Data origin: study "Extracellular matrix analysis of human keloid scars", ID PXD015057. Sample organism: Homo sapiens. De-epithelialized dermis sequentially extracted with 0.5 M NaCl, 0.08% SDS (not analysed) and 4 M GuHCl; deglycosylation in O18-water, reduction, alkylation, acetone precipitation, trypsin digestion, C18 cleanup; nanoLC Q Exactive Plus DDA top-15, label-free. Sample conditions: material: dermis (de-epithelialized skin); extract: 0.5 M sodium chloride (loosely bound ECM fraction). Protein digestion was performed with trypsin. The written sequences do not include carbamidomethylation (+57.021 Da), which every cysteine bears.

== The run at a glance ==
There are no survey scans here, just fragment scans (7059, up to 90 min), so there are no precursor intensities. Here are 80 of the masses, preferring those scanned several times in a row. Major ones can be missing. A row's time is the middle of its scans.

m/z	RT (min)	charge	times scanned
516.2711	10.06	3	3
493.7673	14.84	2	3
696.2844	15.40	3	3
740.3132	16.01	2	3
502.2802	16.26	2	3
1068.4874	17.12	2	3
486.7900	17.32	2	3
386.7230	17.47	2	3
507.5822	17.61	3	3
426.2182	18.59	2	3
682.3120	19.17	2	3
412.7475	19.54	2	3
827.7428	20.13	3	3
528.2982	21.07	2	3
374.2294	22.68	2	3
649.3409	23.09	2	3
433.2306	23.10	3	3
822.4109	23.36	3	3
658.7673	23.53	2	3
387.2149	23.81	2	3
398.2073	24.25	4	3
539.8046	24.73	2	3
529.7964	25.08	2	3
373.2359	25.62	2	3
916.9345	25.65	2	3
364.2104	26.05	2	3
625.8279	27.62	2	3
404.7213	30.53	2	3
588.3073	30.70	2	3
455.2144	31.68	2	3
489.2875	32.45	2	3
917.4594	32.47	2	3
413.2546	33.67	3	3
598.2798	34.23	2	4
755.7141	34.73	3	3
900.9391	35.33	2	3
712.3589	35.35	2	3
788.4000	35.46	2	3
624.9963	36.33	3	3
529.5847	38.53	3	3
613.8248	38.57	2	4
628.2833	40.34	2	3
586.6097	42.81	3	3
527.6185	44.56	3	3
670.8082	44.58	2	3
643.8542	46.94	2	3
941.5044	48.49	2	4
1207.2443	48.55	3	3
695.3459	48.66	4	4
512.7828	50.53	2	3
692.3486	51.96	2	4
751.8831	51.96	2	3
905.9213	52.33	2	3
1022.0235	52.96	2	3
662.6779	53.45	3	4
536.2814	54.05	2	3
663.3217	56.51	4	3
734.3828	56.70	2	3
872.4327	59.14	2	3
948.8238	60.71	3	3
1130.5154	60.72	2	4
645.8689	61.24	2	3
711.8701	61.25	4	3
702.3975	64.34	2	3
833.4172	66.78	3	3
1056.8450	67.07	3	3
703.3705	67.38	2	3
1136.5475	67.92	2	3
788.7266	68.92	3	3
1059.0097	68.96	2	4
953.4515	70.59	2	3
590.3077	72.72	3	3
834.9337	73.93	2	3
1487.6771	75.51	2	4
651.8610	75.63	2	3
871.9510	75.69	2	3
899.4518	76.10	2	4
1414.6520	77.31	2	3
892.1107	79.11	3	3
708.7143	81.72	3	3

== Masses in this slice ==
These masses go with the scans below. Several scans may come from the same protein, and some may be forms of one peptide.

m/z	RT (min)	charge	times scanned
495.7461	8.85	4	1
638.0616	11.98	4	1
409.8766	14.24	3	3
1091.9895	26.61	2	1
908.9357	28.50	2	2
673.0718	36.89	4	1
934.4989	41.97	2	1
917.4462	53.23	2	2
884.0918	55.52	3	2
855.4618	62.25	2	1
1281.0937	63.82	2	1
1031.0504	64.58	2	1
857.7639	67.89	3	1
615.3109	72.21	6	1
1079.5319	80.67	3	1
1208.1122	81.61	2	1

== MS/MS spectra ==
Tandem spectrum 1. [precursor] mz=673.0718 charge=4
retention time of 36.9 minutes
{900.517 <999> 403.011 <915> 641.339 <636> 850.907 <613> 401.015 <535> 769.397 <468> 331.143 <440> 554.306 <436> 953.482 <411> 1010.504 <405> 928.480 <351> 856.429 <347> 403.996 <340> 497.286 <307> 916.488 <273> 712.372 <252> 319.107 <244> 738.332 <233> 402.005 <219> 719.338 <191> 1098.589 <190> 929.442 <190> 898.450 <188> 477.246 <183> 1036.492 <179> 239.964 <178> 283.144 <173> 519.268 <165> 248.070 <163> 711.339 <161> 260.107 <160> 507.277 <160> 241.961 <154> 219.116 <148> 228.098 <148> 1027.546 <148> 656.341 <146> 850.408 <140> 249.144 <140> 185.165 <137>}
Match: GFSGLQGPPGPP[Oxidation]GSP[Oxidation]GEQGPSGASGPAGPR
Confidence: 0.25
Other candidates: GFSGLQGPP[Oxidation]GPPGSP[Oxidation]GEQGPSGASGPAGPR - 0.05
Positional isomers that this scan does not fully resolve.
Protein: Collagen alpha-1(I) chain (COL1A1, P02452), if the peptide is right
Peaks accounted for (top candidate): 641.339 y(7)+; 769.397 y(9)+; 331.143 b(4)-H2O+; 554.306 y(6)+; 953.482 y(11)+; 1010.504 y(12)+; 856.429 y(10)+; 497.286 y(5)+; 712.372 y(8)+; 719.338 y(16)++; 898.450 b(10)+; 477.246 y(11)++; 249.144 y(5)++

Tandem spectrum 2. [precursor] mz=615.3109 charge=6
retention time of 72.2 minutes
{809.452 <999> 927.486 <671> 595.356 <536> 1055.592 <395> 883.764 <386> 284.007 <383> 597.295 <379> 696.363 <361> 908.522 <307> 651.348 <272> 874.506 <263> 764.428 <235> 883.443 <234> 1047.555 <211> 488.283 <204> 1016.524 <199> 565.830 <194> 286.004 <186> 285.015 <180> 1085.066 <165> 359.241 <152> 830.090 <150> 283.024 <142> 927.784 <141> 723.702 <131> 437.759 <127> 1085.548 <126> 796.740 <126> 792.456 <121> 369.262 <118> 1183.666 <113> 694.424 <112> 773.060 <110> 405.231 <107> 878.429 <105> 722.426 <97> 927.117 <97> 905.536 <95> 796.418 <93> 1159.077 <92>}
Match: LVRPEVDVMCTAFHDNEETFLKKYLYEIAR
Confidence: 0.99
Protein: Albumin (ALB, P02768)
Peaks accounted for: 809.452 b(7)+; 927.486 y(7)+; 595.356 b(5)+; 1055.592 y(8)+; 908.522 b(8)+; 651.348 y(5)+; 764.428 y(6)+; 883.443 y(21)+++; 488.283 y(4)+; 1016.524 y(16)++; 1085.066 y(17)++; 359.241 y(3)+; 830.090 y(20)+++; 723.702 y(17)+++; 369.262 b(3)+; 694.424 b(6)+; 405.231 b(7)++; 722.426 y(11)++; 927.117 y(22)+++

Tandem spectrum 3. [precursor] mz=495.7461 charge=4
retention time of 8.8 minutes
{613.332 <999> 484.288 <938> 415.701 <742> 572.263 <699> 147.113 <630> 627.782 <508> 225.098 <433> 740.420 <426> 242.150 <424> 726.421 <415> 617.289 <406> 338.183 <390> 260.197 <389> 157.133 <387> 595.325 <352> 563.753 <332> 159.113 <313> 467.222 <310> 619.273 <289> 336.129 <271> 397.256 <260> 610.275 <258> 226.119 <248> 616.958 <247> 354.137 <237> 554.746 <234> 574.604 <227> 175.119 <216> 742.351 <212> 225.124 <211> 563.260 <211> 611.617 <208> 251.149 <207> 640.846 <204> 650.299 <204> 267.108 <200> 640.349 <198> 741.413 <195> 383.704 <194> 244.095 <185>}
Match: LQDKQEHCSQLESHLK
Confidence: 0.99
Protein: Early endosome antigen 1 (EEA1, Q15075)
Peaks accounted for: 613.332 b(5)+; 484.288 y(4)+; 147.113 y(1)+; 627.782 b(10)++; 225.098 SH internal; 242.150 b(2)+; 726.421 y(6)+; 338.183 SHL internal; 260.197 y(2)+; 595.325 b(5)-H2O+; 563.753 b(9)++; 619.273 b(10)-NH3++; 397.256 y(3)+; 554.746 b(9)-H2O++; 225.124 b(2)-NH3+; 251.149 HL internal; 267.108 EH internal; 244.095 QD internal

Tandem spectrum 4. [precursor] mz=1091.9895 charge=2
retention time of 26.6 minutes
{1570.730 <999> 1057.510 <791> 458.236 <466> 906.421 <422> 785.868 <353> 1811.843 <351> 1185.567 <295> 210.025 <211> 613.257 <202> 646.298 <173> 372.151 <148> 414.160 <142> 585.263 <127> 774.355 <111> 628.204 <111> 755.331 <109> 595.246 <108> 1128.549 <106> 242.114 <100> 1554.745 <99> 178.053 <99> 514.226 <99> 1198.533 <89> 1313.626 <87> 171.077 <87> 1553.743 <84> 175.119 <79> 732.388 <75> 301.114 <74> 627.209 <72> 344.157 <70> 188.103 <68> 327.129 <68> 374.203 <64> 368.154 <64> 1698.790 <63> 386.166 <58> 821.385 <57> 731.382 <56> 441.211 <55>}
Match: GDAGAP[Oxidation]GAP[Oxidation]GSQGAP[Oxidation]GLQGMPGER
Confidence: 0.75
Protein: Collagen alpha-1(I) chain (COL1A1, P02452), if the peptide is right
Peaks accounted for: 1570.730 y(16)+; 1057.510 y(10)+; 458.236 y(4)+; 906.421 y(19)++; 785.868 y(16)++; 1811.843 y(19)+; 1185.567 y(12)+; 613.257 b(8)+; 646.298 y(6)+; 372.151 b(5)+; 585.263 a(8)+; 774.355 y(7)+; 595.246 b(8)-H2O+; 1128.549 y(11)+; 242.114 GAP[Oxidation] internal; 514.226 P[Oxidation]GSQGA internal; 1313.626 y(13)+; 171.077 P[Oxidation]G internal; 175.119 y(1)+; 301.114 b(4)+; 344.157 y(3)-NH3+; 1698.790 y(18)+; 386.166 P[Oxidation]GSQ internal; 821.385 y(17)++; 441.211 y(4)-NH3+

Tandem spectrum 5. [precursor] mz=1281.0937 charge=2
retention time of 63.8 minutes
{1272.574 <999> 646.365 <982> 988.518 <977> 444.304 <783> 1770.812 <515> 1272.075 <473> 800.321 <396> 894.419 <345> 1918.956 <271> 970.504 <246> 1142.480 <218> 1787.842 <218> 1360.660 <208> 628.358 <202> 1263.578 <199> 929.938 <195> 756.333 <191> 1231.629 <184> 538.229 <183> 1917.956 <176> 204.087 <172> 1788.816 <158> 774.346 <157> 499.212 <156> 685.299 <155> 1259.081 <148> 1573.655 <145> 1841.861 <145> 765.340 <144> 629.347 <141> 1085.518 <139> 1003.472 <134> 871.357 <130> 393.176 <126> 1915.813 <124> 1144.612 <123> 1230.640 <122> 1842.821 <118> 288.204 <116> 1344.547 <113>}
Match: GSFTYFAPSNEAWDNLDSDIRR
Confidence: 0.90
Protein: Periostin (POSTN, Q15063)
Peaks accounted for: 1272.574 parent-H2O++ 13C; 646.365 y(5)+; 988.518 y(8)+; 444.304 y(3)+; 1770.812 y(15)-NH3+; 1272.075 parent-H2O++; 894.419 y(15)++; 970.504 y(8)-H2O+; 1787.842 y(15)+; 1360.660 y(11)+; 628.358 y(5)-H2O+; 929.938 y(16)++; 756.333 b(7)-H2O+; 538.229 b(5)-H2O+; 774.346 b(7)+; 499.212 PSNEA internal; 685.299 b(6)-H2O+; 1573.655 b(14)+; 1003.472 y(17)++; 393.176 b(4)+; 1915.813 b(17)+

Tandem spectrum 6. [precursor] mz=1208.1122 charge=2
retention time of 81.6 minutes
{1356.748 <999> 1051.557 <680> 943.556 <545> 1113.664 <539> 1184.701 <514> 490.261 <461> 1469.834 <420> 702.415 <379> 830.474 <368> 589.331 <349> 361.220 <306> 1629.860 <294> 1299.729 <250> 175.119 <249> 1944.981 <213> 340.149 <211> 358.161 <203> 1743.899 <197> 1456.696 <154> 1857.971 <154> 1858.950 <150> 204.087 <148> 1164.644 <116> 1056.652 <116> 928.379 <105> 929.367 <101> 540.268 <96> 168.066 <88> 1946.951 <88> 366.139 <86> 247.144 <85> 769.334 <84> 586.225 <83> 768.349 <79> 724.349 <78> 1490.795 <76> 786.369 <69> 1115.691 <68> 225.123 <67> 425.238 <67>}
Match: ELDLSNNCLGDAGILQLVESVR
Confidence: 0.99
Protein: Ribonuclease inhibitor (RNH1, P13489)
Peaks accounted for: 1356.748 y(13)+; 943.556 y(8)+; 1113.664 y(10)+; 1184.701 y(11)+; 490.261 y(4)+; 1469.834 y(14)+; 702.415 y(6)+; 830.474 y(7)+; 589.331 y(5)+; 361.220 y(3)+; 1629.860 y(15)+; 1299.729 y(12)+; 175.119 y(1)+; 1944.981 y(18)+; 340.149 b(3)-H2O+; 358.161 b(3)+; 1743.899 y(16)+; 928.379 b(8)-H2O+; 929.367 b(8)-NH3+; 540.268 b(5)-H2O+; 769.334 b(7)-NH3+; 768.349 b(7)-H2O+; 786.369 b(7)+; 225.123 b(2)-H2O+

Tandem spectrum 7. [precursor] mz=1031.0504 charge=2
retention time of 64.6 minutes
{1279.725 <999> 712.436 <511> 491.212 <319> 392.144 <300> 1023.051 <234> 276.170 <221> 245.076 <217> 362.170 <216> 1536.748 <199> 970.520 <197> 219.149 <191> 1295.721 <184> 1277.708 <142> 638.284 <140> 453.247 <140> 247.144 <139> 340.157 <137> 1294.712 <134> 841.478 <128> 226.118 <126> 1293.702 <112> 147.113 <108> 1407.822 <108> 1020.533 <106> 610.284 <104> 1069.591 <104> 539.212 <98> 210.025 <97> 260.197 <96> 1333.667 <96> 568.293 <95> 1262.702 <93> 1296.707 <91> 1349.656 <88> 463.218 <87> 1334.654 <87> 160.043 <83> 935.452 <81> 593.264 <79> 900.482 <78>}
Match: VFDEFKP[Oxidation]LVEEPQNLIK
Confidence: 0.35
Protein: Albumin (ALB, P02768), if the peptide is right
Peaks accounted for: 712.436 y(6)+; 491.212 b(4)+; 392.144 FDE internal; 362.170 b(3)+; 970.520 y(8)+; 219.149 a(2)+; 1295.721 y(11)+; 1277.708 y(11)-H2O+; 638.284 b(5)+; 453.247 PQNL internal; 247.144 b(2)+; 841.478 y(7)+; 147.113 y(1)+; 610.284 a(5)+; 1069.591 y(9)+; 539.212 FDEF internal; 260.197 y(2)+; 1349.656 b(11)+; 463.218 a(4)+

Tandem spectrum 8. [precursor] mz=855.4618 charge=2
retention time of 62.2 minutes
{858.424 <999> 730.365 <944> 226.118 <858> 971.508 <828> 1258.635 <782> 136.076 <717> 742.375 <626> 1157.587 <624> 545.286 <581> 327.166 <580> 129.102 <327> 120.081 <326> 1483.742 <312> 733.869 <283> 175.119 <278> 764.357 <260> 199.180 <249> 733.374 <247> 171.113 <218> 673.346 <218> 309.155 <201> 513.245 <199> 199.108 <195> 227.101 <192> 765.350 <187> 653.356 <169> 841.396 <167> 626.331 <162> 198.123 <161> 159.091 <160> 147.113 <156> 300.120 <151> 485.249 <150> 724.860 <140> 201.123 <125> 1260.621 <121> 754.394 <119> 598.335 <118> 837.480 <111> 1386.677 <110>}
Match: LLPQTWLQGGAPCLR
Confidence: 0.99
Protein: Probable carboxypeptidase X1 (CPXM1, Q96SM3)
Peaks accounted for: 858.424 y(8)+; 730.365 y(7)+; 226.118 PQ internal; 971.508 y(9)+; 1258.635 y(11)+; 742.375 y(13)++; 1157.587 y(10)+; 545.286 y(4)+; 327.166 PQT internal; 1483.742 y(13)+; 733.869 y(13)-NH3++; 175.119 y(1)+; 199.180 a(2)+; 733.374 y(13)-H2O++; 673.346 y(6)+; 309.155 PQT-H2O internal; 513.245 PQTW internal; 841.396 y(8)-NH3+; 626.331 PQTWL internal; 198.123 PQ-CO internal; 159.091 immonium W; 485.249 WLQG internal

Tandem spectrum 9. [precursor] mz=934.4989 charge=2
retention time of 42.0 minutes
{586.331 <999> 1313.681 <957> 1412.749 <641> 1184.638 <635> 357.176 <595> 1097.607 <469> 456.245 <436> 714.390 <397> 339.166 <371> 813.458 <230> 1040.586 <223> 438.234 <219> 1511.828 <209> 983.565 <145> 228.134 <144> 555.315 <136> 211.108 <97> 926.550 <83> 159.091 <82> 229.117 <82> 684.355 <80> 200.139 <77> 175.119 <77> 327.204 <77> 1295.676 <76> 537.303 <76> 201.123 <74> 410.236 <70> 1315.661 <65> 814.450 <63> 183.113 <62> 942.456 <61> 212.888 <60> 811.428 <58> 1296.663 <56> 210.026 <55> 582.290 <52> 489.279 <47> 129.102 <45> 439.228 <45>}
Match: ERQTALENLLAHWQR picked at isotope +3
Confidence: 0.35
Other candidates: KPTSGPEEARRPASDIR picked at isotope +1 - 0.10
The fragments do not clearly separate these candidates.
Protein: Nesprin-1 (SYNE1, Q8NF91), if the peptide is right
Peaks accounted for (top candidate): 159.091 immonium W; 175.119 y(1)+; 942.456 b(8)+

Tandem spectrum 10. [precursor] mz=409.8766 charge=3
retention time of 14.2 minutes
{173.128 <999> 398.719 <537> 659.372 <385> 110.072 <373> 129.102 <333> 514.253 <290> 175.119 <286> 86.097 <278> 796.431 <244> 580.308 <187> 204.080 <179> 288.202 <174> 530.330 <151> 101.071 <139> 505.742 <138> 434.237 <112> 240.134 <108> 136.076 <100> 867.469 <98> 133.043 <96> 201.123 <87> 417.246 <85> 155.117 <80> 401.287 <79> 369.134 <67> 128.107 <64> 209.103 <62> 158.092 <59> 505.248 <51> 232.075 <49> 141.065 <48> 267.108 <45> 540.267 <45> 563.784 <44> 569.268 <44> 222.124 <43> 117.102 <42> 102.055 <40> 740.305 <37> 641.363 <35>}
Match: TVCAHEELLR
Confidence: 0.99
Protein: Microfibrillar-associated protein 2 (MFAP2, P55001)
Peaks accounted for: 173.128 a(2)+; 398.719 y(6)++; 659.372 y(5)+; 110.072 immonium H; 514.253 y(8)++; 175.119 y(1)+; 86.097 immonium L/I; 796.431 y(6)+; 204.080 CA-CO internal; 288.202 y(2)+; 530.330 y(4)+; 505.742 y(8)-NH3++; 434.237 y(7)++; 867.469 y(7)+; 133.043 immonium C(cam); 201.123 b(2)+; 401.287 y(3)+; 369.134 CAH internal; 209.103 AH internal; 158.092 y(1)-NH3+; 505.248 y(8)-H2O++; 232.075 CA internal; 267.108 HE internal; 563.784 y(9)++; 102.055 immonium E; 641.363 y(5)-H2O+

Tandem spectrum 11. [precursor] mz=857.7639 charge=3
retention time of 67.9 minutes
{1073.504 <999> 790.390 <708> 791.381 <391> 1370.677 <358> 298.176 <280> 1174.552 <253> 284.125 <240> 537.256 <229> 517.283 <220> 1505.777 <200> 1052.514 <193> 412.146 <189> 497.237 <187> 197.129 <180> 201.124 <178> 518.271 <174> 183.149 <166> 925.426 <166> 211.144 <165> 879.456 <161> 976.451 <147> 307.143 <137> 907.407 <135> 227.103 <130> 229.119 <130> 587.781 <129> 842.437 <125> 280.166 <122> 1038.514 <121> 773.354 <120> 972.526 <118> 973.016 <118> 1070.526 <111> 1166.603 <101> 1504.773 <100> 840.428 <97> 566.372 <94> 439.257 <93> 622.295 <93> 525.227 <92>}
Match: unknown

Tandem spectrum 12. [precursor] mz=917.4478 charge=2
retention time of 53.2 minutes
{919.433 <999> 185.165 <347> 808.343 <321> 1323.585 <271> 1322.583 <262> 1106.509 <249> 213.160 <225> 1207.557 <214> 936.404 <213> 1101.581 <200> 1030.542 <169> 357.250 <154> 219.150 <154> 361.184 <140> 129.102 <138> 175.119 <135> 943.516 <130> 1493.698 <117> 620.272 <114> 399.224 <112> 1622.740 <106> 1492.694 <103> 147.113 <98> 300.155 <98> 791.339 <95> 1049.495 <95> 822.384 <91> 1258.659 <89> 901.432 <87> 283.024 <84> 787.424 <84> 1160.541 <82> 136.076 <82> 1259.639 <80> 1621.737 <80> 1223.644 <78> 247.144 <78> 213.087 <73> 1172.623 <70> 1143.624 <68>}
Match: VIEGLDTGLQGMCVGER
Confidence: 0.99
Protein: Peptidyl-prolyl cis-trans isomerase FKBP10 (FKBP10, Q96AY3)
Peaks accounted for: 185.165 a(2)+; 808.343 y(7)+; 1323.585 y(12)+ 13C; 1322.583 y(12)+; 1106.509 y(10)+; 213.160 b(2)+; 1207.557 y(11)+; 936.404 y(8)+; 361.184 y(3)+; 175.119 y(1)+; 1493.698 y(14)+ 13C; 399.224 b(4)+; 1622.740 y(15)+ 13C; 1492.694 y(14)+; 300.155 IEG internal; 1049.495 y(9)+; 1621.737 y(15)+

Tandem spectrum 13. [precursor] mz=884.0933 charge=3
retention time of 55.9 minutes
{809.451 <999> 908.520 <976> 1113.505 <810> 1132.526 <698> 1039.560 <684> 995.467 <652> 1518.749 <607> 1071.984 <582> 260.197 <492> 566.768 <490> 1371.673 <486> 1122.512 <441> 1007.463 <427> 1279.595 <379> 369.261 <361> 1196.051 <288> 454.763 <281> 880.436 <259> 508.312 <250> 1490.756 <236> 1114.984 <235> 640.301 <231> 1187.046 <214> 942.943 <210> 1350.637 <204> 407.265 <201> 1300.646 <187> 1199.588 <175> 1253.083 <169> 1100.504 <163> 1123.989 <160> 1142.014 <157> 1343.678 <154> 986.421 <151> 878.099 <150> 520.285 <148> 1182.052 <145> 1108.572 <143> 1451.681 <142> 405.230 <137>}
Against scan 2, the neutral mass is about 1036.56 Da lighter. The peaks in common include that scan's b(3)+, b(7)+, b(7)++ and b(8)+.
Match: LVRPEVDVMCTAFHDNEETFLK
Confidence: 0.99
Protein: Albumin (ALB, P02768)
Peaks accounted for: 809.451 b(7)+; 908.520 b(8)+; 1113.505 b(19)-H2O++; 1132.526 y(9)+; 1039.560 b(9)+; 995.467 y(8)+; 1518.749 b(13)+; 1071.984 b(18)++; 260.197 y(2)+; 566.768 y(9)++; 1371.673 b(12)+; 1122.512 b(19)++; 1007.463 b(17)++; 1279.595 y(10)+; 369.261 b(3)+; 1196.051 b(20)++; 454.763 b(8)++; 880.436 y(7)+; 508.312 y(4)+; 1490.756 a(13)+; 640.301 y(10)++; 1187.046 b(20)-H2O++; 942.943 b(16)++; 1350.637 y(11)+; 407.265 y(3)+; 1300.646 b(11)+; 1199.588 b(10)+; 1343.678 a(12)+; 878.099 parent-H2O+++; 520.285 b(9)++; 1451.681 y(12)+; 405.230 b(7)++

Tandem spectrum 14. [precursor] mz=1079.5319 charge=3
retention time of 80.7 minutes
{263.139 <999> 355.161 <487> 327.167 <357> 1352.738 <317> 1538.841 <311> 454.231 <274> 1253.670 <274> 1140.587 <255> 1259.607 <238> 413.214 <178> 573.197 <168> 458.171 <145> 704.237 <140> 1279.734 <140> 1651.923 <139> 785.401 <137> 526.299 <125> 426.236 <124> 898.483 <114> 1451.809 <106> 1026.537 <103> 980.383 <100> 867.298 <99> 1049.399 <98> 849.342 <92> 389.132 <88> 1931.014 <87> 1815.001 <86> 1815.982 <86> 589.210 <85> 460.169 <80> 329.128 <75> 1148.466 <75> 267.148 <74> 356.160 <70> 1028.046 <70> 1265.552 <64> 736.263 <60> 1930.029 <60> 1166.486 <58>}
Match: HPEAKRMPCAEDYLSVVLNQLCVLHEK
Confidence: 0.90
Protein: Albumin (ALB, P02768)
Peaks accounted for: 1352.738 y(11)+; 1538.841 y(13)+; 1253.670 y(10)+; 1140.587 y(9)+; 1259.607 y(21)++; 413.214 y(3)+; 573.197 PCAED internal; 458.171 PCAE internal; 1651.923 y(14)+; 785.401 y(6)+; 526.299 y(4)+; 426.236 PEAK internal; 898.483 y(7)+; 1451.809 y(12)+; 1026.537 y(8)+; 389.132 MPC internal; 1815.001 y(15)+; 460.169 MPCA internal; 329.128 PCA internal; 736.263 PCAEDY internal; 1930.029 y(16)+

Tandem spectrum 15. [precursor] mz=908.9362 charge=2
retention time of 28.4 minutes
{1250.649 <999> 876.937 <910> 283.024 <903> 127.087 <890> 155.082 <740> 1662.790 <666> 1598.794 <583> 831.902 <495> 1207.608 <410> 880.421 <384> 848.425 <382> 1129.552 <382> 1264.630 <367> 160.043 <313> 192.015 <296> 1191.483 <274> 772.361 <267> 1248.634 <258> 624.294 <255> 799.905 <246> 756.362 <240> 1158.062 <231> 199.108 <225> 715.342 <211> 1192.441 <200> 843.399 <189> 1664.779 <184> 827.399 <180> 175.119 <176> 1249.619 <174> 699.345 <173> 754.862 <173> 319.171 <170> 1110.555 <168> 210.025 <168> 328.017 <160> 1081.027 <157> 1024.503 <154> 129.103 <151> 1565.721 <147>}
Match: GPPGPM[Oxidation]GPP[Oxidation]GLAGPPGESGR
Confidence: 0.25
Other candidates: GPPGP[Oxidation]MGPP[Oxidation]GLAGPPGESGR - 0.15; GPPGPM[Oxidation]GPPGLAGPP[Oxidation]GESGR - 0.10; GPPGP[Oxidation]MGPPGLAGPP[Oxidation]GESGR - 0.10
Positional isomers that this scan does not fully resolve.
Protein: Collagen alpha-1(I) chain (COL1A1, P02452), if the peptide is right
Peaks accounted for (top candidate): 876.937 parent-CH4SO++; 127.087 a(2)+; 155.082 b(2)+; 1662.790 y(18)+; 1598.794 y(18)-CH4SO+; 831.902 y(18)++; 1207.608 y(13)+; 880.421 y(19)++; 848.425 y(19)-CH4SO++; 1264.630 y(14)+; 1248.634 b(15)-CH4SO+; 799.905 y(18)-CH4SO++; 756.362 y(8)+; 827.399 y(9)+; 175.119 y(1)+; 699.345 y(7)+; 754.862 y(16)++; 319.171 y(3)+; 1110.555 y(12)+; 1565.721 y(17)+

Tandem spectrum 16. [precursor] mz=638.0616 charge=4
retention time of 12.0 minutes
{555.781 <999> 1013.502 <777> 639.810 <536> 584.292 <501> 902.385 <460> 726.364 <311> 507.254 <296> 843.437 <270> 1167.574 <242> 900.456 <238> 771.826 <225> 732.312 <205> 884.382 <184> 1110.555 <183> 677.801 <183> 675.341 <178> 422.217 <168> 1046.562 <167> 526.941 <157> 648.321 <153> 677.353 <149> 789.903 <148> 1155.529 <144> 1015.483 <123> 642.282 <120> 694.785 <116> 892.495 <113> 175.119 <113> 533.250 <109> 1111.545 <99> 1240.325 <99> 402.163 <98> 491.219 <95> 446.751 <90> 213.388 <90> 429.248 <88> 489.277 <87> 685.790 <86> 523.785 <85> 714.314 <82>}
Match: none found

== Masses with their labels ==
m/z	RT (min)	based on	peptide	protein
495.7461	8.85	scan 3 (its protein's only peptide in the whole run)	LQDKQEHCSQLESHLK	EEA1 (rests on one peptide)
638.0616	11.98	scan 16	unassigned	-
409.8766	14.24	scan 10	TVCAHEELLR	MFAP2
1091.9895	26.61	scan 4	GDAGAP[Oxidation]GAP[Oxidation]GSQGAP[Oxidation]GLQGMPGER (uncertain)	COL1A1, if the peptide is right
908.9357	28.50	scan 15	GPPGPM[Oxidation]GPP[Oxidation]GLAGPPGESGR (only a guess)	COL1A1, if the peptide is right
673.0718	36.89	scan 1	GFSGLQGPPGPP[Oxidation]GSP[Oxidation]GEQGPSGASGPAGPR (only a guess)	COL1A1, if the peptide is right
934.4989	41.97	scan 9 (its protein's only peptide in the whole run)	ERQTALENLLAHWQR picked at isotope +3 (only a guess)	SYNE1, if the peptide is right (rests on one peptide)
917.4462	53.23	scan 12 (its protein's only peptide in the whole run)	VIEGLDTGLQGMCVGER	FKBP10 (rests on one peptide)
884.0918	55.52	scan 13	LVRPEVDVMCTAFHDNEETFLK	ALB
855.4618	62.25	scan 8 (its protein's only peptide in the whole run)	LLPQTWLQGGAPCLR	CPXM1 (rests on one peptide)
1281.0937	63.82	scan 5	GSFTYFAPSNEAWDNLDSDIRR	POSTN
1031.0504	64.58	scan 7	VFDEFKP[Oxidation]LVEEPQNLIK (only a guess)	ALB, if the peptide is right
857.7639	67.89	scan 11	unassigned	-
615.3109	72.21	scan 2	LVRPEVDVMCTAFHDNEETFLKKYLYEIAR	ALB
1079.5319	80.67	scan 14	HPEAKRMPCAEDYLSVVLNQLCVLHEK	ALB
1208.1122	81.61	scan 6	ELDLSNNCLGDAGILQLVESVR	RNH1

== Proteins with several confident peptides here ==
- Scans 2, 13 and 14: 3 peptides of Albumin (ALB, P02768). These scans cover residues 139-168 and 464-490 of its 609 residues. Scan 7 may belong here too.